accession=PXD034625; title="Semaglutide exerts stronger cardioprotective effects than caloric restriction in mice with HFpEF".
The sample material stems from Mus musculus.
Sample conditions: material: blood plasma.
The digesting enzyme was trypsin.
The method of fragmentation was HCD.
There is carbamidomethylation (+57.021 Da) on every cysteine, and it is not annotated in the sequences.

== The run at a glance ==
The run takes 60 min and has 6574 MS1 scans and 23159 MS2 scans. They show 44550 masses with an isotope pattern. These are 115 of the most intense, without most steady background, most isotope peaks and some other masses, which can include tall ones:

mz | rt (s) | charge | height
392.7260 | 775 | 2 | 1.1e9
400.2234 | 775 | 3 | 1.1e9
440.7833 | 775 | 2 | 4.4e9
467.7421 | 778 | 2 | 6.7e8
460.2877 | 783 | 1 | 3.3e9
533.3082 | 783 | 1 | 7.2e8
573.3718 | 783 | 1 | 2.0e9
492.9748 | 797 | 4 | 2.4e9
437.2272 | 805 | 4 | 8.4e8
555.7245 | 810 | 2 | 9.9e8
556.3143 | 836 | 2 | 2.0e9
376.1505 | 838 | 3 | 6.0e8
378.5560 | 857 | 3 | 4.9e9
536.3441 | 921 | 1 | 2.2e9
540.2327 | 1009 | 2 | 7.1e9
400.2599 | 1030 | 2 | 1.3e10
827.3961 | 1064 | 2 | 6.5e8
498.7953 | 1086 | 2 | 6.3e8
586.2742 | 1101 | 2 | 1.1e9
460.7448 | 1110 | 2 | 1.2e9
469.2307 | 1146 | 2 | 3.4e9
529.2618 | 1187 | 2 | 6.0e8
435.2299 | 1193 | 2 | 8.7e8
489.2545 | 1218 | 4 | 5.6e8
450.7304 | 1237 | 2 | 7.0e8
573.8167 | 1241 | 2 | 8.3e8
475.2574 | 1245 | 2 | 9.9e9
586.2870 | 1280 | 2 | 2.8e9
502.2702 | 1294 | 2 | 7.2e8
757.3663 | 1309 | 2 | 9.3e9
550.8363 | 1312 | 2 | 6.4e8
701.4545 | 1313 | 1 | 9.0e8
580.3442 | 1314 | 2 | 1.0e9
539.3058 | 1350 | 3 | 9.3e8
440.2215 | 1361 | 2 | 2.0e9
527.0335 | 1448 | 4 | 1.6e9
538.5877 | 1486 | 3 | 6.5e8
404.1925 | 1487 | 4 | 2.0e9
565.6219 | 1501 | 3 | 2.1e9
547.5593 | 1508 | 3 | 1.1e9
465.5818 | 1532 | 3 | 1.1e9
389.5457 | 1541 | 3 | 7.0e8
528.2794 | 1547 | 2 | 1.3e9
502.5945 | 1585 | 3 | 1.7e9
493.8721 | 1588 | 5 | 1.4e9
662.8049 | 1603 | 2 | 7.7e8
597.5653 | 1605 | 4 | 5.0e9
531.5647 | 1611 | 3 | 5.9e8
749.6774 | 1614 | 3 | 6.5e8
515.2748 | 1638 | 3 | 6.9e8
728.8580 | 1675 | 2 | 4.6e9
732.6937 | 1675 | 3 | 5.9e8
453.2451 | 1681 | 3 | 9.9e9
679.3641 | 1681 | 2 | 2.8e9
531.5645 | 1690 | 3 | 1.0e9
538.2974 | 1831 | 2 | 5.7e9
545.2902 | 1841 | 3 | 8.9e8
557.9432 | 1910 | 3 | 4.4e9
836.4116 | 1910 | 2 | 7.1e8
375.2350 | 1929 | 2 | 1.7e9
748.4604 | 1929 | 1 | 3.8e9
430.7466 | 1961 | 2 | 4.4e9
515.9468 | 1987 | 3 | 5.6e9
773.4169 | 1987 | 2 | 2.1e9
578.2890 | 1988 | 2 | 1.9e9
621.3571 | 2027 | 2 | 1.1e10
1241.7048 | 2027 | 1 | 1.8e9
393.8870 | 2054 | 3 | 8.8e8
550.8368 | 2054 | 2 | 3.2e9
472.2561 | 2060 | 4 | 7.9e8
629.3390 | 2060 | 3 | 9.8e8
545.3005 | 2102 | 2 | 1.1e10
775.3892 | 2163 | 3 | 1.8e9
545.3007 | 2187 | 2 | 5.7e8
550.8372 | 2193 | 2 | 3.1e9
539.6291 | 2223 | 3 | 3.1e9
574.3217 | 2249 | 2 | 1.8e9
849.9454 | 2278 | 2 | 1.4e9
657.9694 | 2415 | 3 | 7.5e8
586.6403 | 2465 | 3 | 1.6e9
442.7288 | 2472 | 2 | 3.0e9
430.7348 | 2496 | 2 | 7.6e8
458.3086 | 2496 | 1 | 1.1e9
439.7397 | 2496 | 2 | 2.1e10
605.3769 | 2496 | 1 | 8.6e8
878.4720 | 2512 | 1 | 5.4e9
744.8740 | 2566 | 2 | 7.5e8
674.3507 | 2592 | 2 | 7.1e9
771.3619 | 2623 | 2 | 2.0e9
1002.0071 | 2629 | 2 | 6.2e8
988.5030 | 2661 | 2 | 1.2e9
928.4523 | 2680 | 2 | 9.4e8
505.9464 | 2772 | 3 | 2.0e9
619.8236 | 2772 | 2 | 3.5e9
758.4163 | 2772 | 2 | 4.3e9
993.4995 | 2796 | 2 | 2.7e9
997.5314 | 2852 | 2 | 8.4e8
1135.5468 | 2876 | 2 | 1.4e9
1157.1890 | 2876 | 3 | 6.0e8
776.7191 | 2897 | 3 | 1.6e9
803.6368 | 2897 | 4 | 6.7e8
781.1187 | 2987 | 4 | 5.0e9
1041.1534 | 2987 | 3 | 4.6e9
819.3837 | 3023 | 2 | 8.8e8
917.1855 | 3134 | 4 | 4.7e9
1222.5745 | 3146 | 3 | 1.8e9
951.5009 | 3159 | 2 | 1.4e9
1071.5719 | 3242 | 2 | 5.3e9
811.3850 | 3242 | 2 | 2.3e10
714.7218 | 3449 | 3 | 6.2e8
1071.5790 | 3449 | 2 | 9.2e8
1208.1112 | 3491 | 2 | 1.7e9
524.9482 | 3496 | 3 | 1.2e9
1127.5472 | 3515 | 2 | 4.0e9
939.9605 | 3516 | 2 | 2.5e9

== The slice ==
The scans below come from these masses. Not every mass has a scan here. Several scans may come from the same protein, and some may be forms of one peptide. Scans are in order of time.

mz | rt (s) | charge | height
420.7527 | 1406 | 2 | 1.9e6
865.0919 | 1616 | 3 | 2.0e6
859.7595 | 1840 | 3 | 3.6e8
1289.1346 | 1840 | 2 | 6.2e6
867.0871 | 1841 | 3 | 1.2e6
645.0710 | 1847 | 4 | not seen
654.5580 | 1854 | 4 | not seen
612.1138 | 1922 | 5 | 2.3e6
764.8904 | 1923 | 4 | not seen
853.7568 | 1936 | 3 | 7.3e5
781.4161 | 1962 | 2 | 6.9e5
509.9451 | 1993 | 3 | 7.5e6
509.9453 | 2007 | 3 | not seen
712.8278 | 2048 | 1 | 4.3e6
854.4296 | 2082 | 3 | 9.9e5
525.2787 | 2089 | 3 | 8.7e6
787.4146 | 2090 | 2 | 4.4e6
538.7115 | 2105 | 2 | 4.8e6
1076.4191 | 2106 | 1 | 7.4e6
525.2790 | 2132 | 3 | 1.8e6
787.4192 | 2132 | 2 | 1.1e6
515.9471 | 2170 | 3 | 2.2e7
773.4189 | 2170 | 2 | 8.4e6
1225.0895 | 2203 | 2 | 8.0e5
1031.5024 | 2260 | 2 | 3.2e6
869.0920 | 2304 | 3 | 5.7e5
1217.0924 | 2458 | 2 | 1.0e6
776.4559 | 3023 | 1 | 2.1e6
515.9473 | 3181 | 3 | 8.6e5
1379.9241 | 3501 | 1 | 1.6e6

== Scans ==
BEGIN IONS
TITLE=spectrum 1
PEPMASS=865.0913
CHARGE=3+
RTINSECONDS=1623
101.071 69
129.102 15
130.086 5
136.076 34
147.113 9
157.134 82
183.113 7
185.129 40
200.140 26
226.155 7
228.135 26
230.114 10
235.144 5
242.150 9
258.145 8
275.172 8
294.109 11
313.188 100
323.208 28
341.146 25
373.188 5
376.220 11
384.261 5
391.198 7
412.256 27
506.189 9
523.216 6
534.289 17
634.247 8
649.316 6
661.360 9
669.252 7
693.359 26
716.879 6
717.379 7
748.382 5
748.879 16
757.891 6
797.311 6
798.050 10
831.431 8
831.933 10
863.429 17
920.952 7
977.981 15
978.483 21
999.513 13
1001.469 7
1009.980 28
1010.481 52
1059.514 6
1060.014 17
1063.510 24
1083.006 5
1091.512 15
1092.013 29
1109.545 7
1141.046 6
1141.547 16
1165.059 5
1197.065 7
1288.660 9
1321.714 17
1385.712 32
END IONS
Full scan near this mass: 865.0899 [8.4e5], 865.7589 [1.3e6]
Likeliest peptide: AIQVYYNP(+15.99)DQPPKP(+15.99)GMIDSATQK
Conf.: 0.20
Alternatives: AIQVYYNP(+15.99)DQPPKPGM(+15.99)IDSATQK (prob. 0.15)
Assignments (first sequence):
101.071  imm(Q)
129.102  y1-H2O
130.086  y1-NH3
136.076  imm(Y)
147.113  y1
157.134  a2
185.129  b2
200.140  QV-CO internal
226.155  PK internal
228.135  QV internal
230.114  TQ internal
242.150  IQ internal
258.145  y2-NH3
275.172  y2
313.188  b3
323.208  PPK internal
341.146  DQP internal
373.188  y7-NH3 2+
376.220  y3
384.261  a4
391.198  QVY internal
412.256  b4
506.189  YNP(+15.99)D internal
534.289  y5
649.316  y6
693.359  y13 2+
748.382  y14-H2O 2+
748.879  y14-NH3 2+
1001.469  y18-NH3 2+
1009.980  y18 2+
1010.481  y18 2+ isotope
1063.510  y10
1083.006  y19-NH3 2+
1091.512  y19 2+
1092.013  y19 2+ isotope
1141.046  y20 2+
1288.660  y12
1385.712  y13

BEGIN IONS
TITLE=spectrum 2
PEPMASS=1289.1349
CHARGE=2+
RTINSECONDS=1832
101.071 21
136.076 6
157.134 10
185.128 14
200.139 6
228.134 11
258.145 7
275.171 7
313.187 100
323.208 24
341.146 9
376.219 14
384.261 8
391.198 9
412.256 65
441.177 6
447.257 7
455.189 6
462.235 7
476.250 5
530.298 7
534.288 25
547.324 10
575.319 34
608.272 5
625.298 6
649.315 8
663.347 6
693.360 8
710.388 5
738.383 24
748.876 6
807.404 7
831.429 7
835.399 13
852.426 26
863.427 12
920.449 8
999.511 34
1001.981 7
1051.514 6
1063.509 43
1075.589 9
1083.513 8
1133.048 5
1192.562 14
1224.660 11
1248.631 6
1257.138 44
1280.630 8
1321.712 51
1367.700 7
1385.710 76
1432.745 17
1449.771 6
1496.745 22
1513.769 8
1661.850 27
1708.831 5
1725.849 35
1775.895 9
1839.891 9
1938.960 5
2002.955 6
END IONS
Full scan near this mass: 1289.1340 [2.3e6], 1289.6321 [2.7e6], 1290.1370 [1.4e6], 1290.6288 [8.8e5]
Likeliest peptide: AIQVYYNPDQPPKPGM(+15.99)IDSATQK
Conf.: 0.98
Assignments:
101.071  imm(Q)
136.076  imm(Y)
157.134  a2
185.128  b2
200.139  QV-CO internal
228.134  QV internal
258.145  y2-NH3
275.171  y2
313.187  b3
323.208  PPK internal
341.146  PDQ internal
376.219  y3
384.261  a4
391.198  QVY internal
412.256  b4
441.177  YYN internal
447.257  y4
455.189  NPDQ internal
534.288  y5
547.324  a5
575.319  b5
649.315  y6
663.347  PDQPPK internal
693.360  y13 2+
710.388  a6
738.383  b6
748.876  b13-H2O 2+
831.429  y16-CH4SO 2+
835.399  b7-NH3
852.426  b7
863.427  y16 2+
920.449  y17 2+
999.511  y10-CH4SO
1001.981  y18 2+
1051.514  y19-CH4SO 2+
1063.509  y10
1083.513  y19 2+
1133.048  y20 2+
1192.562  b10
1224.660  y12-CH4SO
1257.138  p-CH4SO 2+
1280.630  p-NH3 2+
1321.712  y13-CH4SO
1367.700  y13-H2O
1385.710  y13
1449.771  y14-CH4SO
1496.745  b13-H2O
1513.769  y14
1661.850  y16-CH4SO
1708.831  y16-NH3
1725.849  y16
1775.895  y17-CH4SO
1839.891  y17
1938.960  y18-CH4SO
2002.955  y18

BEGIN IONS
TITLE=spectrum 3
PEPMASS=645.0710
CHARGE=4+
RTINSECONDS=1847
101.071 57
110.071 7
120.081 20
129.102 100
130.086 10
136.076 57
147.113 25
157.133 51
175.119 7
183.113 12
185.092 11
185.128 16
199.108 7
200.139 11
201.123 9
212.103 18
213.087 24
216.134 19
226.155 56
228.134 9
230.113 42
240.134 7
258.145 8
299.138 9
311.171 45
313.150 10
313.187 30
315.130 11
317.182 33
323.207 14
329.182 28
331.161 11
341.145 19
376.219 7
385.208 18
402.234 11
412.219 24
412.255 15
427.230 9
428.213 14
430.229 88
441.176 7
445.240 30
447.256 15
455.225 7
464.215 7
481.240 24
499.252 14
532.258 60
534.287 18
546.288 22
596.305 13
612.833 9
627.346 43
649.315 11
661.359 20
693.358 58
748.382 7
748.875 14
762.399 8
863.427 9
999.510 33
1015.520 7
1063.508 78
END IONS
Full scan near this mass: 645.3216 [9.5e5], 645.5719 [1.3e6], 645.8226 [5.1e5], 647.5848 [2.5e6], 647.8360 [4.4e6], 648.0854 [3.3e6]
The same neutral mass as scan 2, in a different charge state and at about the same time. The peaks in common include that scan's b4, y3, y4, y5, y6, y10, y13 2+ and y16 2+.
Likeliest peptide: AIQVYYNPDQPPKPGM(+15.99)IDSATQK
Conf.: 0.98
Assignments:
101.071  imm(Q)
129.102  y1-H2O
130.086  y1-NH3
136.076  imm(Y)
147.113  y1
157.133  a2
185.092  PD-CO internal
185.128  b2
200.139  QV-CO internal
212.103  NP internal
213.087  PD internal
226.155  PK internal
228.134  QV internal
230.113  TQ internal
258.145  y2-NH3
313.187  b3
323.207  PPK internal
341.145  PDQ internal
376.219  y3
412.255  b4
441.176  YYN internal
447.256  y4
455.225  y8 2+
532.258  y10 2+
534.287  y5
596.305  y11 2+
649.315  y6
661.359  y13-CH4SO 2+
693.358  y13 2+
748.382  y14-H2O 2+
748.875  b13-H2O 2+
762.399  y7
863.427  y16 2+
999.510  y10-CH4SO
1063.508  y10

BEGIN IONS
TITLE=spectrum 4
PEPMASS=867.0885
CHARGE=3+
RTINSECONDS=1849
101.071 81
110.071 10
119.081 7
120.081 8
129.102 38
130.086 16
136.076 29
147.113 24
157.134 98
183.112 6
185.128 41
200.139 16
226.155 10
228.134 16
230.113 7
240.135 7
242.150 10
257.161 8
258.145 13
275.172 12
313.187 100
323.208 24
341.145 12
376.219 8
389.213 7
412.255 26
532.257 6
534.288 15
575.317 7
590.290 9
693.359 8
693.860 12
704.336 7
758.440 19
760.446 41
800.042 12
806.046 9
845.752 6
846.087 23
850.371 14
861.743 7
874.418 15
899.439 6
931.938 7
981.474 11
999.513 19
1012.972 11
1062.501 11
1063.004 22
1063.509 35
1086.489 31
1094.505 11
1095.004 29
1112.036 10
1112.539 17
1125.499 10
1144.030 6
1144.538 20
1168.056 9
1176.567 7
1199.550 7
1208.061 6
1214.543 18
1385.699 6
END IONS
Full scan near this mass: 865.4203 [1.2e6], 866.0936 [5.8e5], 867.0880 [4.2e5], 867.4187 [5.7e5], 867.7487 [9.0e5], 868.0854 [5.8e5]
Likeliest peptide: AIQVYYNPDQPPKP(+15.99)GMIDSATQK with a sodium ion in place of a proton (+21.982 Da) (unlocalised)
Conf.: 0.45
Alternatives: AIQVYYNPDQPPKPGM(+15.99)IDSATQK plus a sodium ion in place of a proton (+21.982 Da), site not determined (prob. 0.45)
Assignments (first sequence):
101.071  imm(Q)
129.102  y1-H2O
130.086  y1-NH3
136.076  imm(Y)
147.113  y1
157.134  a2
185.128  b2
200.139  QV-CO internal
226.155  PK internal
228.134  QV internal
230.113  TQ internal
242.150  IQ internal
257.161  y2-H2O
258.145  y2-NH3
275.172  y2
313.187  b3
323.208  PPK internal
376.219  y3
412.255  b4
532.257  y10 2+
534.288  y5
575.317  b5
693.359  y13 2+
693.860  y13 2+ isotope
874.418  y16 2+
1012.972  y18 2+
1063.509  y10
1086.489  b9
1094.505  y19 2+
1144.030  y20 2+
1199.550  y21-NH3 2+
1208.061  y21 2+
1214.543  b10
1385.699  y13

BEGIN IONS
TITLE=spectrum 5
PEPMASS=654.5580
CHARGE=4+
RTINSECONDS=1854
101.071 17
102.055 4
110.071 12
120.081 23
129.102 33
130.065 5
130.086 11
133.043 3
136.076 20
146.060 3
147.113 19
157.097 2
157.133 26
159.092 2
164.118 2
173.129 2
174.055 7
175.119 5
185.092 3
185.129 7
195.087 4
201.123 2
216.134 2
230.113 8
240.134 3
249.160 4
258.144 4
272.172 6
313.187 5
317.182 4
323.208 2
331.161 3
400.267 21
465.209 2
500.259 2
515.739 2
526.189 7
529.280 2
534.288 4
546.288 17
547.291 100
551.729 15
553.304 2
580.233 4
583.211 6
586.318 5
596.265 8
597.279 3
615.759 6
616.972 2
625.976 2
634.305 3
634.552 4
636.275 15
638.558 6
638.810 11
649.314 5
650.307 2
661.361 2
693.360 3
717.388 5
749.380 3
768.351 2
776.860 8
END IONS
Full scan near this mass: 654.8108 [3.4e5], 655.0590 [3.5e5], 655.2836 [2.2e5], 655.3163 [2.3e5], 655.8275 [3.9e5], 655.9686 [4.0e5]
Likeliest peptide: AIQVYYNPDQPPKP(+15.99)GMIDSATQK with a calcium ion in place of two protons (+37.947 Da); the site is not settled
Conf.: 0.20
Alternatives: AIQVYYNPDQPPKPGM(+15.99)IDSATQK with a calcium ion in place of two protons (+37.947 Da); the site is not settled (prob. 0.15)
Assignments (first sequence):
101.071  imm(Q)
129.102  y1-H2O
130.086  y1-NH3
136.076  imm(Y)
147.113  y1
157.133  a2
185.129  b2
258.144  y2-NH3
313.187  b3
323.208  PPK internal
534.288  y5
649.314  y6
650.307  p-NH3 4+
693.360  y13 2+
768.351  y20 3+
776.860  b13 2+

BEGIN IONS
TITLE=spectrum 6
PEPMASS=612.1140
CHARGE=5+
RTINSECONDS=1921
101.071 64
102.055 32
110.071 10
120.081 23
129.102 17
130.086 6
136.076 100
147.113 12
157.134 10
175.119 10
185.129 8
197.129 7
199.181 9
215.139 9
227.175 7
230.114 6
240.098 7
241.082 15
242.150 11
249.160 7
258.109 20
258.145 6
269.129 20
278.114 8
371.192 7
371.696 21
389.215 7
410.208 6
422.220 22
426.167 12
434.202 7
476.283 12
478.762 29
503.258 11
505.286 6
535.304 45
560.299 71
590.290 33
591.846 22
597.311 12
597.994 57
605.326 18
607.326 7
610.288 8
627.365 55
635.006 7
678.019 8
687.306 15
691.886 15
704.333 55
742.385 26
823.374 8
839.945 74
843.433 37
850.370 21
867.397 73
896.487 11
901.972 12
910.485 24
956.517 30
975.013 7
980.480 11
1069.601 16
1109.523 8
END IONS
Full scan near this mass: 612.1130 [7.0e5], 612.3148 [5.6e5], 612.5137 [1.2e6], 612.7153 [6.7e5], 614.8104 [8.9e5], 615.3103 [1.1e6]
Likeliest peptide: YEALLLTH(+15.99)ETSIRYLQEIYNSNNQK
Conf.: 0.30
Assignments:
101.071  imm(Q)
102.055  imm(E)
110.071  imm(H)
129.102  y1-H2O
130.086  y1-NH3
136.076  imm(Y)
147.113  y1
258.145  y2-NH3
371.192  LQE internal
389.215  y3
434.202  y7 2+
503.258  y4
590.290  y5
607.326  b15 3+
610.288  y10-H2O 2+
687.306  y6-NH3
704.333  y6
850.370  y7-NH3
867.397  y7
901.972  b15-NH3 2+
910.485  b15 2+
980.480  y8
1109.523  y9

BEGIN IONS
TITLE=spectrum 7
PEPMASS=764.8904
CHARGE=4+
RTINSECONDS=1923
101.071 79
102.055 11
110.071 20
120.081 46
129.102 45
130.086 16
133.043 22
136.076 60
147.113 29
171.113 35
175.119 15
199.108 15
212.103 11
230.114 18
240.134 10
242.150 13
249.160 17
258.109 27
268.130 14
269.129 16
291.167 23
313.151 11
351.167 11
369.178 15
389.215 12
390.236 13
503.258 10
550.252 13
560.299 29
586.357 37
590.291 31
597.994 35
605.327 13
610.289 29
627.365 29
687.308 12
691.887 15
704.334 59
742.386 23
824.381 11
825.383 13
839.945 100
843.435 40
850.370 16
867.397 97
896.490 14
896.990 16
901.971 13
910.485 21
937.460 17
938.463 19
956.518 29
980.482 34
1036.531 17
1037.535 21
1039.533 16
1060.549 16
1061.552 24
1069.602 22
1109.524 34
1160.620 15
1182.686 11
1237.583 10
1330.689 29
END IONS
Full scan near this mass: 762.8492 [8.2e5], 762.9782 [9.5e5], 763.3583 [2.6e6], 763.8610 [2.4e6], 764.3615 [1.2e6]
Likeliest peptide: YEALLLTH(+15.99)ETSIRYLQEIYNSNNQK
Conf.: 0.30
Assignments:
101.071  imm(Q)
102.055  imm(E)
110.071  imm(H)
129.102  y1-H2O
130.086  y1-NH3
136.076  imm(Y)
147.113  y1
389.215  y3
503.258  y4
590.291  y5
610.289  y10-H2O 2+
687.308  y6-NH3
704.334  y6
850.370  y7-NH3
867.397  y7
901.971  b15-NH3 2+
910.485  b15 2+
980.482  y8
1109.524  y9
1237.583  y10

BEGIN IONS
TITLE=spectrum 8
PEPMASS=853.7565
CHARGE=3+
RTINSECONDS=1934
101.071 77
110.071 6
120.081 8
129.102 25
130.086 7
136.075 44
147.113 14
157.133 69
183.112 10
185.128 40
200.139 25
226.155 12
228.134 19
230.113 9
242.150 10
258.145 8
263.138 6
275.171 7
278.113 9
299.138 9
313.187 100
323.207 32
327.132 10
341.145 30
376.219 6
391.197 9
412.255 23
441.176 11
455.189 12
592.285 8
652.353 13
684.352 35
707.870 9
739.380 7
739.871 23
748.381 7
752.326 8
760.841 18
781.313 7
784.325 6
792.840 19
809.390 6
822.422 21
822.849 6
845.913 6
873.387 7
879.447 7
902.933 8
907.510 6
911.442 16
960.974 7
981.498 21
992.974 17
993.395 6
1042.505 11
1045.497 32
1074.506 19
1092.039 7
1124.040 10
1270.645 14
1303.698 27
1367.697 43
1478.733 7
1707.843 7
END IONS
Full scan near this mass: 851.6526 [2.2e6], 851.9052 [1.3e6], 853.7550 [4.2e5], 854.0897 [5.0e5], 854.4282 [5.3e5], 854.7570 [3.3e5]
Likeliest peptide: AIQVYYNPDQPPKPGM(+15.99)ID(-18.01)SATQK
Conf.: 0.35
Alternatives: AIQVYYNPDQPPKP(+15.99)GMID(-18.01)SATQK (prob. 0.35); AIQVYYNPDQPPKPGM(+15.99)IDS(-18.01)ATQK (prob. 0.15)
Assignments (first sequence):
101.071  imm(Q)
129.102  y1-H2O
130.086  y1-NH3
136.075  imm(Y)
147.113  y1
157.133  a2
185.128  b2
200.139  QV-CO internal
226.155  PK internal
228.134  QV internal
230.113  TQ internal
242.150  IQ internal
258.145  y2-NH3
263.138  VY internal
275.171  y2
278.113  YN internal
299.138  YY-CO internal
313.187  b3
323.207  PPK internal
327.132  YY internal
341.145  PDQ internal
376.219  y3
391.197  QVY internal
412.255  b4
441.176  YYN internal
455.189  NPDQ internal
652.353  y13-CH4SO 2+
684.352  y13 2+
739.380  y14-H2O 2+
739.871  y14-NH3 2+
748.381  y14 2+
845.913  y16-NH3 2+
879.447  y17-CH4SO 2+
902.933  y17-NH3 2+
911.442  y17 2+
960.974  y18-CH4SO 2+
981.498  y10-CH4SO
992.974  y18 2+
1042.505  y19-CH4SO 2+
1045.497  y10
1074.506  y19 2+
1092.039  y20-CH4SO 2+
1124.040  y20 2+
1270.645  y12
1303.698  y13-CH4SO
1367.697  y13
1478.733  y14-NH3
1707.843  y16

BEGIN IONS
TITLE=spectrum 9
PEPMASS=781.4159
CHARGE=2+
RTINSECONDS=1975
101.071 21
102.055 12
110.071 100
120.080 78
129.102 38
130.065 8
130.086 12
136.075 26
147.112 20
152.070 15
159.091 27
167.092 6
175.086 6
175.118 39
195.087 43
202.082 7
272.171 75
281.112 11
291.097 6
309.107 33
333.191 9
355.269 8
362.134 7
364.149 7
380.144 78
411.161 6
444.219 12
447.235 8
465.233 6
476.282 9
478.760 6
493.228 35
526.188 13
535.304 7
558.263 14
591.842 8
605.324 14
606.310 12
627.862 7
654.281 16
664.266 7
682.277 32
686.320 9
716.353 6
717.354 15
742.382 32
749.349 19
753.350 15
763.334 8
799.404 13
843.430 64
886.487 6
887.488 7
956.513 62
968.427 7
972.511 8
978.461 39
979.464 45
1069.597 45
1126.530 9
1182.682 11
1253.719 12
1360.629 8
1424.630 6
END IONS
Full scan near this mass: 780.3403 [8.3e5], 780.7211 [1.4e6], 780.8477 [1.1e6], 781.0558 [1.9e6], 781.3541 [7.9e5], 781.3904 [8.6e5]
Likeliest peptide: unassigned

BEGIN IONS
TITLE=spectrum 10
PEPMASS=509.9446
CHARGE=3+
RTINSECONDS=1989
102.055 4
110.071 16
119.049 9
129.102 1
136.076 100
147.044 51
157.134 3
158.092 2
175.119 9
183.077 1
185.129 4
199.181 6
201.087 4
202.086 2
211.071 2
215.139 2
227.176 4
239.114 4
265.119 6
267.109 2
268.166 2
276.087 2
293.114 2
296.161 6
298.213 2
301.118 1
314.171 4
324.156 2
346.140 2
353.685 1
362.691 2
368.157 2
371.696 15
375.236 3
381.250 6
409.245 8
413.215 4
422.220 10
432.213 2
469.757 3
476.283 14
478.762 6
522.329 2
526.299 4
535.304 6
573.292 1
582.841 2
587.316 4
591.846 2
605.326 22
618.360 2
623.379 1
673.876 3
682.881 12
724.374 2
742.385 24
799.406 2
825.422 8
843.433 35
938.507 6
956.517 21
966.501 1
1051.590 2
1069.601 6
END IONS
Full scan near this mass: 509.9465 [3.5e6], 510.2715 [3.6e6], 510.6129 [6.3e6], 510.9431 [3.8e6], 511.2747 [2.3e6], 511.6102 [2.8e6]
Likeliest peptide: none found

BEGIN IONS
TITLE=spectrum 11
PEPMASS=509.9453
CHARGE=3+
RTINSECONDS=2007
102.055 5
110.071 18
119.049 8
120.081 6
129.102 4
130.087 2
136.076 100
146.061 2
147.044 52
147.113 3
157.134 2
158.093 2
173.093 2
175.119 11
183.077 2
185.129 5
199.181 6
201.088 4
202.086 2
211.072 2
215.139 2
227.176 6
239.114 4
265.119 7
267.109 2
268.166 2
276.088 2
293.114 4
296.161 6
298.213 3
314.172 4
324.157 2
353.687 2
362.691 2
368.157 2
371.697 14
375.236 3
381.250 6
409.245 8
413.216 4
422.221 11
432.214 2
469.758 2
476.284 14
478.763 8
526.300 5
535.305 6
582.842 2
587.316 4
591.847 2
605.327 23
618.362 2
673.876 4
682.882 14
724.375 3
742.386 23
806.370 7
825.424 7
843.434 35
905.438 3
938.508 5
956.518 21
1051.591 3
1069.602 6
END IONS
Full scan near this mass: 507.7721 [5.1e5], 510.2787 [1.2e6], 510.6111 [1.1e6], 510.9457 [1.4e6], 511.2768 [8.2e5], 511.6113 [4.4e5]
Likeliest peptide: unknown

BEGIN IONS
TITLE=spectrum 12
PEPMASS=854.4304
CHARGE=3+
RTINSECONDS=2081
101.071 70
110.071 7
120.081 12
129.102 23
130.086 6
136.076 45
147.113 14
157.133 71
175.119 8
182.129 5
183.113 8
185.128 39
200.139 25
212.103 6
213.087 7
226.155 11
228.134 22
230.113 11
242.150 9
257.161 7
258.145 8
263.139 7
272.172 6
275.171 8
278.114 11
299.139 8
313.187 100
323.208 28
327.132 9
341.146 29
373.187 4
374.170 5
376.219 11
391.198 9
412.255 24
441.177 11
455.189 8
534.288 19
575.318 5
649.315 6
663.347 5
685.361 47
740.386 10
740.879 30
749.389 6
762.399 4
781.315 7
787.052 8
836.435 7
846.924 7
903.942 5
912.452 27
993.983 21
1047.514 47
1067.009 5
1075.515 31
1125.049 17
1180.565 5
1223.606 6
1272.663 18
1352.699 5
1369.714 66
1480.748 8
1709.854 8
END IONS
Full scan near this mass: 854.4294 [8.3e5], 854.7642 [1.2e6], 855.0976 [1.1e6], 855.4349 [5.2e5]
Relative to scan 3, the neutral mass is about 15.99 Da lighter. Recurring here: that scan's b2, b3, b4, y1, y3, y5, y6 and y7. Moved by the same mass, divided by the ion's charge: scan 3's y10 to 1047.514, y13 2+ to 685.361.
Likeliest peptide: AIQVYYNPDQPPKPGMIDSATQK
Conf.: 0.99
Assignments:
101.071  imm(Q)
129.102  y1-H2O
130.086  y1-NH3
136.076  imm(Y)
147.113  y1
157.133  a2
185.128  b2
200.139  QV-CO internal
212.103  NP internal
213.087  PD internal
226.155  PK internal
228.134  QV internal
230.113  TQ internal
242.150  IQ internal
257.161  y2-H2O
258.145  y2-NH3
263.139  VY internal
275.171  y2
278.114  YN internal
299.139  YY-CO internal
313.187  b3
323.208  PPK internal
327.132  YY internal
341.146  PDQ internal
373.187  y7-NH3 2+
376.219  y3
391.198  QVY internal
412.255  b4
441.177  YYN internal
455.189  NPDQ internal
534.288  y5
575.318  b5
649.315  y6
663.347  PDQPPK internal
685.361  y13 2+
740.386  y14-H2O 2+
740.879  y14-NH3 2+
749.389  y14 2+
762.399  y7
846.924  y16-NH3 2+
903.942  y17-NH3 2+
912.452  y17 2+
993.983  y18 2+
1047.514  y10
1067.009  y19-NH3 2+
1075.515  y19 2+
1125.049  y20 2+
1180.565  y21-NH3 2+
1272.663  y12
1352.699  y13-NH3
1369.714  y13
1480.748  y14-NH3
1709.854  y16

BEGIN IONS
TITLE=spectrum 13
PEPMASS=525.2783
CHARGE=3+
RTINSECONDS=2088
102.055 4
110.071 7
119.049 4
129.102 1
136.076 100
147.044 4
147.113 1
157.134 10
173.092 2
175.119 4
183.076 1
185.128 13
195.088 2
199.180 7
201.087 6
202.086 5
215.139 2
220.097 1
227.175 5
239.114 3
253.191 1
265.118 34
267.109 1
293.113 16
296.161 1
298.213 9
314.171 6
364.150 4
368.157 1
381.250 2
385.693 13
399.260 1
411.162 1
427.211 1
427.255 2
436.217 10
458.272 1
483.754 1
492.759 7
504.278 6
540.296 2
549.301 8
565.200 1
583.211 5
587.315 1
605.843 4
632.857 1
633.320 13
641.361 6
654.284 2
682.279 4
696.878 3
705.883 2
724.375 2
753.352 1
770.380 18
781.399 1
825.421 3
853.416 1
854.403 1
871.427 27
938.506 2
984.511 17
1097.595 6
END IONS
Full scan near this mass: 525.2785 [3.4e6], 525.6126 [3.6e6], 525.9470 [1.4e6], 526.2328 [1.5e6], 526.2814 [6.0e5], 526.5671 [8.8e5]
Likeliest peptide: YEALLLTHETS(+27.99)IR
Conf.: 0.55
Alternatives: YEALLLTHET(+27.99)SIR (prob. 0.35)
Assignments (first sequence):
102.055  imm(E)
110.071  imm(H)
136.076  imm(Y)
157.134  AL-CO internal
173.092  EA-CO internal
175.119  y1
183.076  EA-H2O internal
185.128  AL internal
199.180  LL-CO internal
201.087  EA internal
215.139  LT internal
227.175  LL internal
239.114  TH internal
265.118  a2
267.109  HE internal
293.113  b2
296.161  EAL-H2O internal
298.213  ALL internal
314.171  EAL internal
364.150  b3
368.157  THE internal
385.693  y6 2+
427.211  y7-H2O 2+
427.255  EALL internal
436.217  y7 2+
483.754  y8-H2O 2+
492.759  y8 2+
504.278  y4
540.296  y9-H2O 2+
549.301  y9 2+
605.843  y10 2+
633.320  y5
641.361  y11 2+
696.878  y12-H2O 2+
705.883  y12 2+
753.352  y6-NH3
770.380  y6
853.416  y7-H2O
854.403  y7-NH3
871.427  y7
984.511  y8
1097.595  y9

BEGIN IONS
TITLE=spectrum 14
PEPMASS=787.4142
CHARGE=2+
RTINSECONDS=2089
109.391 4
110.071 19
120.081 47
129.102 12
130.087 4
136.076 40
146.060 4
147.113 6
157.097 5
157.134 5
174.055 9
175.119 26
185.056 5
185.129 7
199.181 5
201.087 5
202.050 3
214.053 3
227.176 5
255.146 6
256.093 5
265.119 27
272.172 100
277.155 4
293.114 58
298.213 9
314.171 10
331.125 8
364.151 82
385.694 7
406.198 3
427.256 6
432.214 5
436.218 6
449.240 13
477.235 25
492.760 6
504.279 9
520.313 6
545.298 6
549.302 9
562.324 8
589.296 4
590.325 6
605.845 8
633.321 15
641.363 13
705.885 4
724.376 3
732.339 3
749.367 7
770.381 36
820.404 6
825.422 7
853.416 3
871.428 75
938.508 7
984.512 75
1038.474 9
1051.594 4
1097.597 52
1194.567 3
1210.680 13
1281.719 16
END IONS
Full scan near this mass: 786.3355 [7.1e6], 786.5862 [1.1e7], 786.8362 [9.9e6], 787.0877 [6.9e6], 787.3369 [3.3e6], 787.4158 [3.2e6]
Likeliest peptide: YEALLLTHETS(+27.99)IR
Conf.: 0.55
Alternatives: YEALLLTHET(+27.99)SIR (prob. 0.35)
Assignments (first sequence):
110.071  imm(H)
136.076  imm(Y)
157.134  AL-CO internal
175.119  y1
185.129  AL internal
199.181  LL-CO internal
201.087  EA internal
227.176  LL internal
265.119  a2
293.114  b2
298.213  ALL internal
314.171  EAL internal
364.151  b3
385.694  y6 2+
427.256  EALL internal
436.218  y7 2+
449.240  a4
477.235  b4
492.760  y8 2+
504.279  y4
549.302  y9 2+
562.324  a5
590.325  b5
605.845  y10 2+
633.321  y5
641.363  y11 2+
705.885  y12 2+
770.381  y6
853.416  y7-H2O
871.428  y7
984.512  y8
1097.597  y9
1210.680  y10
1281.719  y11

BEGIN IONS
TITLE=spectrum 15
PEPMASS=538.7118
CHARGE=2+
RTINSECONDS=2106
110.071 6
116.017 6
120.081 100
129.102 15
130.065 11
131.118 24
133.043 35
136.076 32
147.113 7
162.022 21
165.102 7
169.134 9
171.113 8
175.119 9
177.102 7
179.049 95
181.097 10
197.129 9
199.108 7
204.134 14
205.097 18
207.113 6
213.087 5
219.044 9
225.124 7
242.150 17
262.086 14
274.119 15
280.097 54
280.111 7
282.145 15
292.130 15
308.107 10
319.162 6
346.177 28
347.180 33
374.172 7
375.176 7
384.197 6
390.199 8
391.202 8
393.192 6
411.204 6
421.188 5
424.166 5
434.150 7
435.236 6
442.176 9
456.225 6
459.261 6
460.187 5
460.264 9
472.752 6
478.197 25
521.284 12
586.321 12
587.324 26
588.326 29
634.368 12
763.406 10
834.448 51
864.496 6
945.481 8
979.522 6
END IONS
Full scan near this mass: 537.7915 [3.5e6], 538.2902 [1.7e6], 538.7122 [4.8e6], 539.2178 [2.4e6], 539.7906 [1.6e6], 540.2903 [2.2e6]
Likeliest peptide: FGSFCPTTC
Conf.: 0.99
Assignments:
120.081  imm(F)
133.043  imm(C(cam))
177.102  a2
179.049  y1
205.097  b2
262.086  y2-H2O
274.119  b3-H2O
280.097  y2
292.130  b3
421.188  b4-H2O
460.187  y4-H2O
478.197  y4

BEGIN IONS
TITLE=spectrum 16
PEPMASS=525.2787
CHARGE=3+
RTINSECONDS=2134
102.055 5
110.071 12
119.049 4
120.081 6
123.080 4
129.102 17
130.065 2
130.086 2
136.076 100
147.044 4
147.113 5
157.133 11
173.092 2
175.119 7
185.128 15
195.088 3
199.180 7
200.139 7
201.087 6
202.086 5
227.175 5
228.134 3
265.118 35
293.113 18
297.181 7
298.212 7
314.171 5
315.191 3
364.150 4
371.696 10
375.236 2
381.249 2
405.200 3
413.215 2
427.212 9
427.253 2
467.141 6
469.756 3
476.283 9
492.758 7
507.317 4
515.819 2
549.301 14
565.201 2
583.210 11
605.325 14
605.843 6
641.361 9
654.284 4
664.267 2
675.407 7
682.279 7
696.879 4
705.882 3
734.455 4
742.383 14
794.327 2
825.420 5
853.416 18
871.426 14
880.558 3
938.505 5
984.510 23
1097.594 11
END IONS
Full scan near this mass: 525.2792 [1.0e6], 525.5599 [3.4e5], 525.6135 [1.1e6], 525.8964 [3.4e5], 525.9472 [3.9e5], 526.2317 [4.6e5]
Likeliest peptide: YEALLLT(+27.99)HETSIR
Conf.: 0.90
Assignments:
102.055  imm(E)
110.071  imm(H)
136.076  imm(Y)
157.133  AL-CO internal
173.092  EA-CO internal
175.119  y1
185.128  AL internal
199.180  LL-CO internal
201.087  EA internal
227.175  LL internal
265.118  a2
293.113  b2
298.212  ALL internal
314.171  EAL internal
364.150  b3
371.696  y6 2+
375.236  y3
427.212  y7-H2O 2+
427.253  EALL internal
476.283  y4
492.758  y8 2+
549.301  y9 2+
605.325  y5
605.843  y10 2+
641.361  y11 2+
696.879  y12-H2O 2+
705.882  y12 2+
742.383  y6
853.416  y7-H2O
871.426  y7
984.510  y8
1097.594  y9

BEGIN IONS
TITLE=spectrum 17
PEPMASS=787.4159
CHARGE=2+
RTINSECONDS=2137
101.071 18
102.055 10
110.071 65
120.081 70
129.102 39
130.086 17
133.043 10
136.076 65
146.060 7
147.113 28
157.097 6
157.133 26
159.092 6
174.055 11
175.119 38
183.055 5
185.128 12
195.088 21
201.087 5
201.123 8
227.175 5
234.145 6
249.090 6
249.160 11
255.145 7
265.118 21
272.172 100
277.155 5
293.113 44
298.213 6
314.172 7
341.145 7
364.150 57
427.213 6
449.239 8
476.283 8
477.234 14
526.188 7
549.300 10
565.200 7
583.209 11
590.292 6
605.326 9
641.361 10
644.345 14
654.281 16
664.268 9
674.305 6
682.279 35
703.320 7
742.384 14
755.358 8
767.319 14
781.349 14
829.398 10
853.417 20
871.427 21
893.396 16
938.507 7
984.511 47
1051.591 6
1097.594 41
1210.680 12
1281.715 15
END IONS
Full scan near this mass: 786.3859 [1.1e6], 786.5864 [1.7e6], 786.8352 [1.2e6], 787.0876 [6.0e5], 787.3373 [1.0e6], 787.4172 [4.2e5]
The same neutral mass as scan 16, at another charge and at about the same time. Shared peaks include that scan's y4, y5, y6, y7, y8, y9, y9 2+ and y11 2+.
Likeliest peptide: YEALLLT(+27.99)HETSIR
Conf.: 0.90
Assignments:
102.055  imm(E)
110.071  imm(H)
136.076  imm(Y)
157.133  AL-CO internal
175.119  y1
185.128  AL internal
201.087  EA internal
201.123  SI internal
227.175  LL internal
265.118  a2
293.113  b2
298.213  ALL internal
314.172  EAL internal
364.150  b3
427.213  y7-H2O 2+
449.239  a4
476.283  y4
477.234  b4
549.300  y9 2+
605.326  y5
641.361  y11 2+
742.384  y6
853.417  y7-H2O
871.427  y7
984.511  y8
1097.594  y9
1210.680  y10
1281.715  y11

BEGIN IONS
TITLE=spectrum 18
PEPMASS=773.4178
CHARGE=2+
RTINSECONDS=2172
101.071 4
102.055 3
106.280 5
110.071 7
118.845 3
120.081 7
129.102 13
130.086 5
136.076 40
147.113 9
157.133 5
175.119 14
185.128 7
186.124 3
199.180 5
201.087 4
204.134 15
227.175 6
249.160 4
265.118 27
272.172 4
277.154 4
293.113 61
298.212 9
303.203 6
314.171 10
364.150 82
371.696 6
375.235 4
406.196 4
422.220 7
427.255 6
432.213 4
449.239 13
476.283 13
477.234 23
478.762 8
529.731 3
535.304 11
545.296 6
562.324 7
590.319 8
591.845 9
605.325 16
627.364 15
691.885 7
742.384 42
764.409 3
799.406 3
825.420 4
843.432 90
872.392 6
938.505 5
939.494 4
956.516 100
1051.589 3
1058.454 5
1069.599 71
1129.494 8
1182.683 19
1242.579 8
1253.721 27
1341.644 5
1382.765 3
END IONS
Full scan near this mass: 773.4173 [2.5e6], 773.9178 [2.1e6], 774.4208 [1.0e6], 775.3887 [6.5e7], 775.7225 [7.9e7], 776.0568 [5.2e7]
Relative to scan 16, this peptide measures about 27.99 Da lighter. Shared peaks include that scan's b2, b3, y1, y3, y4, y5, y6 and y6 2+. Shifted by that mass, divided by the ion's charge: that scan's y7 to 843.432, y8 to 956.516, y8 2+ to 478.762, y9 to 1069.599, y9 2+ to 535.304.
Likeliest peptide: YEALLLTHETSIR
Conf.: 0.99
Assignments:
102.055  imm(E)
110.071  imm(H)
136.076  imm(Y)
157.133  AL-CO internal
175.119  y1
185.128  AL internal
199.180  LL-CO internal
201.087  EA internal
227.175  LL internal
265.118  a2
293.113  b2
298.212  ALL internal
314.171  EAL internal
364.150  b3
371.696  y6 2+
375.235  y3
422.220  y7 2+
427.255  EALL internal
449.239  a4
476.283  y4
477.234  b4
478.762  y8 2+
535.304  y9 2+
562.324  a5
590.319  b5
591.845  y10 2+
605.325  y5
627.364  y11 2+
691.885  y12 2+
742.384  y6
764.409  p-H2O 2+
825.420  y7-H2O
843.432  y7
938.505  y8-H2O
939.494  y8-NH3
956.516  y8
1051.589  y9-H2O
1069.599  y9
1182.683  y10
1253.721  y11
1382.765  y12

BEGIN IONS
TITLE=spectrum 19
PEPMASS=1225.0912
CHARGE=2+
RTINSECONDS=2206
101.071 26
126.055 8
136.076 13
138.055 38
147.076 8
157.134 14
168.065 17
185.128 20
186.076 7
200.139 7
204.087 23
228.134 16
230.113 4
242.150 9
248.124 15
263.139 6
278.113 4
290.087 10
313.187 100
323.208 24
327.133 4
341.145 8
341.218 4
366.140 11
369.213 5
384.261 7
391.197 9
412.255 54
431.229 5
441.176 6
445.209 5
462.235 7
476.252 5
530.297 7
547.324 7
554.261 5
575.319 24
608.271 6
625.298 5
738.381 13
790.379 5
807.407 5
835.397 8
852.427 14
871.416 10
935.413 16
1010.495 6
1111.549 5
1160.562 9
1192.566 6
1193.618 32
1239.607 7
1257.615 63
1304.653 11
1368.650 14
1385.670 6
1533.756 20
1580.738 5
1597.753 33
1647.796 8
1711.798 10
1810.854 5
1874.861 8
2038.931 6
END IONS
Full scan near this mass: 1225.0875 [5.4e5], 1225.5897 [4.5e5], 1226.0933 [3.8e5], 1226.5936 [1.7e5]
Relative to scan 3, this peptide measures about 128.09 Da lighter. The peaks in common include that scan's b2, b3 and b4. Shifted by that mass: that scan's y3 to 248.124 (y2 here), y10 to 935.413 (y9 here).
Likeliest peptide: AIQVYYNPDQPPKP(+15.99)GMIDSATQ
Conf.: 0.65
Alternatives: AIQVYYNPDQPPKPGM(+15.99)IDSATQ (prob. 0.30)
Assignments (first sequence):
101.071  imm(Q)
136.076  imm(Y)
147.076  y1
157.134  a2
185.128  b2
200.139  QV-CO internal
228.134  QV internal
230.113  y2-H2O
242.150  IQ internal
248.124  y2
263.139  VY internal
278.113  YN internal
313.187  b3
323.208  PPK internal
327.133  YY internal
341.145  PDQ internal
341.218  IQV internal
384.261  a4
391.197  QVY internal
412.255  b4
441.176  YYN internal
547.324  a5
554.261  QVYY internal
575.319  b5
738.381  b6
790.379  y15-H2O 2+
835.397  b7-NH3
852.427  b7
935.413  y9
1160.562  y11
1192.566  b10
1239.607  y12-H2O
1257.615  y12
1368.650  b12-H2O
1385.670  y13
1580.738  y15-NH3
1597.753  y15
1711.798  y16
1874.861  y17

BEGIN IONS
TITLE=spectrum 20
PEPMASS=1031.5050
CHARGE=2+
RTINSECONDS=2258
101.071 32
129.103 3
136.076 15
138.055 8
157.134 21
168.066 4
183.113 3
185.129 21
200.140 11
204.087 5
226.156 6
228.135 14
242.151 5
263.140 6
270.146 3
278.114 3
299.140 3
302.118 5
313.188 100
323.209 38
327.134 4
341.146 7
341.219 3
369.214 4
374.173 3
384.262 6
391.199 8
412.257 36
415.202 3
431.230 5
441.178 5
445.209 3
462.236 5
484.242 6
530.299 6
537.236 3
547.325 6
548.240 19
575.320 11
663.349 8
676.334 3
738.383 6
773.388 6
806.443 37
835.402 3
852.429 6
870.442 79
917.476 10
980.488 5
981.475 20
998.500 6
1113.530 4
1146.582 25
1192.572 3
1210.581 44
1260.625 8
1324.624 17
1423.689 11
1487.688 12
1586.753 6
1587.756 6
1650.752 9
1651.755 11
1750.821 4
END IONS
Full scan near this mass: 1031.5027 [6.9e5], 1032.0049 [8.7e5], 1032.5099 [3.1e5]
Compared with scan 3, the neutral mass is about 515.26 Da lighter. Recurring here: that scan's b2, b3 and b4. Moved by the same mass: that scan's y10 to 548.240 (y5 here).
Likeliest peptide: AIQVYYNPDQPPKP(+15.99)GMID
Conf.: 0.50
Alternatives: AIQVYYNPDQPPKPGM(+15.99)ID (prob. 0.45)
Assignments (first sequence):
101.071  imm(Q)
136.076  imm(Y)
157.134  a2
185.129  b2
200.140  QV-CO internal
226.156  PK internal
228.135  QV internal
242.151  IQ internal
263.140  VY internal
278.114  YN internal
299.140  YY-CO internal
302.118  P(+15.99)GM internal
313.188  b3
323.209  PPK internal
327.134  YY internal
341.146  PDQ internal
341.219  IQV internal
384.262  a4
391.199  QVY internal
412.257  b4
415.202  P(+15.99)GMI internal
441.178  YYN internal
547.325  a5
548.240  y5
575.320  b5
663.349  PDQPPK internal
676.334  y6
738.383  b6
773.388  y7
835.402  b7-NH3
852.429  b7
870.442  y8
980.488  y9-H2O
981.475  y9-NH3
998.500  y9
1113.530  y10
1192.572  b10
1210.581  y11
1324.624  y12
1487.688  y13
1650.752  y14
1651.755  y14 isotope

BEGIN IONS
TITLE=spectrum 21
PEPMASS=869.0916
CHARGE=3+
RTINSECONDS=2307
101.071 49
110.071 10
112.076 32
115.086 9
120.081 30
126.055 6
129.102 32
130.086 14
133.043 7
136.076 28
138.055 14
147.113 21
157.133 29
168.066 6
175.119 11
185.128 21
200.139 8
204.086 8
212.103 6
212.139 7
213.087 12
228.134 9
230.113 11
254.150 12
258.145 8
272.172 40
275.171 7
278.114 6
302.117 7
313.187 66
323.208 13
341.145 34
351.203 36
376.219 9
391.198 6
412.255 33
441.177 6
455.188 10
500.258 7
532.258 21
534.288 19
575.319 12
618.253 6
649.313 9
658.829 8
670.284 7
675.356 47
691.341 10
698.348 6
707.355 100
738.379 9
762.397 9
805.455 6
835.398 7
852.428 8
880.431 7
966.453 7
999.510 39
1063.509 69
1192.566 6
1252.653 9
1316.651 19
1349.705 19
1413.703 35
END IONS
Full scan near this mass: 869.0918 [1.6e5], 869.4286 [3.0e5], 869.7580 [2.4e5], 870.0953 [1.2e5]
Compared with scan 2, this peptide measures about 28.00 Da heavier. Shared peaks include scan 2's b6, b7, b10, y2, y3, y5, y6 and y10. Moved by the same mass, divided by the ion's charge: that scan's y13 to 1413.703, y13 2+ to 707.355.
Likeliest peptide: AIQVYYNPDQPPK(+27.99)PGM(+15.99)IDSATQK
Conf.: 0.80
Alternatives: AIQVYYNPDQPPK(+27.99)P(+15.99)GMIDSATQK (prob. 0.05)
Assignments (first sequence):
101.071  imm(Q)
129.102  y1-H2O
130.086  y1-NH3
136.076  imm(Y)
147.113  y1
157.133  a2
185.128  b2
200.139  QV-CO internal
212.103  NP internal
213.087  PD internal
228.134  QV internal
230.113  TQ internal
254.150  PK(+27.99) internal
258.145  y2-NH3
275.171  y2
278.114  YN internal
302.117  PGM(+15.99) internal
313.187  b3
341.145  PDQ internal
351.203  PPK(+27.99) internal
376.219  y3
391.198  QVY internal
412.255  b4
441.177  YYN internal
455.188  NPDQ internal
500.258  y10-CH4SO 2+
532.258  y10 2+
534.288  y5
575.319  b5
649.313  y6
658.829  y12 2+
675.356  y13-CH4SO 2+
691.341  PDQPPK(+27.99) internal
698.348  y13-H2O 2+
707.355  y13 2+
738.379  b6
762.397  y7
835.398  b7-NH3
852.428  b7
966.453  y9
999.510  y10-CH4SO
1063.509  y10
1192.566  b10
1252.653  y12-CH4SO
1316.651  y12
1349.705  y13-CH4SO
1413.703  y13

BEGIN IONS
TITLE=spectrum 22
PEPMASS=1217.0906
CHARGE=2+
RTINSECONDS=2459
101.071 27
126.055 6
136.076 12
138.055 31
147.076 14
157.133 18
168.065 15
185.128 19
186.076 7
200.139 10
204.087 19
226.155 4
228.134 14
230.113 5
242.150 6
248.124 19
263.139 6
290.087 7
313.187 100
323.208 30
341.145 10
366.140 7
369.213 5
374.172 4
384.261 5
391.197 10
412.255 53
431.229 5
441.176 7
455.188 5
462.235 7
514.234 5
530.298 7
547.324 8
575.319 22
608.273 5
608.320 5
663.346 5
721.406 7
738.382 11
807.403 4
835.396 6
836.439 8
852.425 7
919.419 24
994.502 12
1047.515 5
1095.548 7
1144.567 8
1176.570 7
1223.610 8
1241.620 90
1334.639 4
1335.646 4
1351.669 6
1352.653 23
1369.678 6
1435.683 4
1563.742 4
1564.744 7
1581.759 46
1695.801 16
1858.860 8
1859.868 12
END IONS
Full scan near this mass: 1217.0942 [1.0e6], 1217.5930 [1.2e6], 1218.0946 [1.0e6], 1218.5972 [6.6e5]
Relative to scan 12, this peptide measures about 128.10 Da lighter. Recurring here: scan 12's b2, b3, b4 and b5. Moved by the same mass: that scan's y3 to 248.124 (y2 here), y10 to 919.419 (y9 here), y12 to 1144.567 (y11 here), y13 to 1241.620 (y12 here), y16 to 1581.759 (y15 here).
Likeliest peptide: AIQVYYNPDQPPKPGMIDSATQ
Conf.: 0.99
Assignments:
101.071  imm(Q)
136.076  imm(Y)
147.076  y1
157.133  a2
185.128  b2
200.139  QV-CO internal
226.155  PK internal
228.134  QV internal
230.113  y2-H2O
242.150  IQ internal
248.124  y2
263.139  VY internal
313.187  b3
323.208  PPK internal
341.145  PDQ internal
384.261  a4
391.197  QVY internal
412.255  b4
441.176  YYN internal
455.188  NPDQ internal
514.234  PGMID internal
547.324  a5
575.319  b5
608.320  PPKPGM internal
663.346  PDQPPK internal
738.382  b6
835.396  b7-NH3
852.425  b7
919.419  y9
1047.515  y10
1144.567  y11
1223.610  y12-H2O
1241.620  y12
1351.669  y13-H2O
1352.653  y13-NH3
1369.678  y13
1563.742  y15-H2O
1564.744  y15-NH3
1581.759  y15
1695.801  y16
1858.860  y17
1859.868  y17 isotope

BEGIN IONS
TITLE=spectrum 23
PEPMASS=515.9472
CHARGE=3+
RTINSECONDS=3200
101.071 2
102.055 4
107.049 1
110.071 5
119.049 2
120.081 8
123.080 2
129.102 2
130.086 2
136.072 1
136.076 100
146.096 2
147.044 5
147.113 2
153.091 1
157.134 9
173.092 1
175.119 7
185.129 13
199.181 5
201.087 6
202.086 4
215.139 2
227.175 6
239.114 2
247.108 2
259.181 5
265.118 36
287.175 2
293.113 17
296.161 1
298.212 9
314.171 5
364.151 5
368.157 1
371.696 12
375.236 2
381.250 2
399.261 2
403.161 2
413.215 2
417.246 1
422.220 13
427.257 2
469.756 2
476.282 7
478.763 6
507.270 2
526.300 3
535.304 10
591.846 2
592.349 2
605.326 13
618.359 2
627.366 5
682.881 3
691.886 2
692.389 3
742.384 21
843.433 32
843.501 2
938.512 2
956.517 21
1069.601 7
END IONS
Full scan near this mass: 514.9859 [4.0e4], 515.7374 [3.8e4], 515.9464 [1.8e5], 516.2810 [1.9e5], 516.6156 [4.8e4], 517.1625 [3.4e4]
The same neutral mass as scan 18, in a different charge state, but 17 min later. Shared peaks include scan 18's y7 2+, y8, y8 2+, y9, y9 2+, y10 2+, y11 2+ and y12 2+.
Likeliest peptide: YEALLLTHETSIR
Conf.: 0.99
Assignments:
102.055  imm(E)
110.071  imm(H)
136.076  imm(Y)
157.134  AL-CO internal
173.092  EA-CO internal
175.119  y1
185.129  AL internal
199.181  LL-CO internal
201.087  EA internal
215.139  LT internal
227.175  LL internal
239.114  TH internal
265.118  a2
293.113  b2
296.161  EAL-H2O internal
298.212  ALL internal
314.171  EAL internal
364.151  b3
368.157  THE internal
371.696  y6 2+
375.236  y3
413.215  y7-H2O 2+
422.220  y7 2+
427.257  EALL internal
469.756  y8-H2O 2+
476.282  y4
478.763  y8 2+
526.300  y9-H2O 2+
535.304  y9 2+
591.846  y10 2+
592.349  y10 2+ isotope
605.326  y5
618.359  y11-H2O 2+
627.366  y11 2+
682.881  y12-H2O 2+
691.886  y12 2+
692.389  y12 2+ isotope
742.384  y6
843.433  y7
938.512  y8-H2O
956.517  y8
1069.601  y9

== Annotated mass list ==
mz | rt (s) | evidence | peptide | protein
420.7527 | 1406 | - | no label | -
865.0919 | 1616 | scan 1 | AIQVYYNP(+15.99)DQPPKP(+15.99)GMIDSATQK (only a guess) | Fgg, if the peptide is right
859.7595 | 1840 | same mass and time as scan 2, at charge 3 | AIQVYYNPDQPPKPGM(+15.99)IDSATQK | Fgg
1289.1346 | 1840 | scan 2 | AIQVYYNPDQPPKPGM(+15.99)IDSATQK | Fgg
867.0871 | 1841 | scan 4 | AIQVYYNPDQPPKP(+15.99)GMIDSATQK plus a sodium ion in place of a proton (+21.982 Da), site not determined (site uncertain) | Fgg
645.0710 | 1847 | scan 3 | AIQVYYNPDQPPKPGM(+15.99)IDSATQK | Fgg
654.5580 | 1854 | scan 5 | AIQVYYNPDQPPKP(+15.99)GMIDSATQK, carrying a calcium ion in place of two protons (+37.947 Da) at an undetermined site (only a guess) | Fgg, if the peptide is right
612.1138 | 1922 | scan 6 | YEALLLTH(+15.99)ETSIRYLQEIYNSNNQK (only a guess) | Fgg, if the peptide is right
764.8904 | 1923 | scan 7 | YEALLLTH(+15.99)ETSIRYLQEIYNSNNQK (only a guess) | Fgg, if the peptide is right
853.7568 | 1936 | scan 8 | AIQVYYNPDQPPKPGM(+15.99)ID(-18.01)SATQK (site uncertain) | Fgg
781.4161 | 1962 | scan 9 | no label | -
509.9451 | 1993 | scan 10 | no label | -
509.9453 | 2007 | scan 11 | no label | -
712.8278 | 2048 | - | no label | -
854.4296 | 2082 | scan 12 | AIQVYYNPDQPPKPGMIDSATQK | Fgg
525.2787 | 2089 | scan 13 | YEALLLTHETS(+27.99)IR (site uncertain) | Fgg
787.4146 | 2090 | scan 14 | YEALLLTHETS(+27.99)IR (site uncertain) | Fgg
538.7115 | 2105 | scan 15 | FGSFCPTTC | Fgg
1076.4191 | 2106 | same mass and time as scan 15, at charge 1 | FGSFCPTTC | Fgg
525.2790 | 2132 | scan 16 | YEALLLT(+27.99)HETSIR | Fgg
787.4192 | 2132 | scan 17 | YEALLLT(+27.99)HETSIR | Fgg
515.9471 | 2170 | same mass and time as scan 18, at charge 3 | YEALLLTHETSIR | Fgg
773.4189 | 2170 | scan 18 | YEALLLTHETSIR | Fgg
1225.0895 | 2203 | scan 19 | AIQVYYNPDQPPKP(+15.99)GMIDSATQ (site uncertain) | Fgg
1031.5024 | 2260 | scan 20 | AIQVYYNPDQPPKP(+15.99)GMID (site uncertain) | Fgg
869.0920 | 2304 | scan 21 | AIQVYYNPDQPPK(+27.99)PGM(+15.99)IDSATQK (site uncertain) | Fgg
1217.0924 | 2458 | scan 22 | AIQVYYNPDQPPKPGMIDSATQ | Fgg
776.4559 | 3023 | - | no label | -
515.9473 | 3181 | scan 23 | YEALLLTHETSIR | Fgg
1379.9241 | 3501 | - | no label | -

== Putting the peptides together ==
- Scans 2, 3, 4, 8, 12, 13, 14, 15, 16, 17, 18, 19, 20, 21, 22 and 23: 5 peptides of Fibrinogen gamma chain (Fgg, Q8VCM7). These scans cover residues 40-48, 88-110 and 121-133 of its 436 residues. Scans 1, 5, 6 and 7 may belong here too.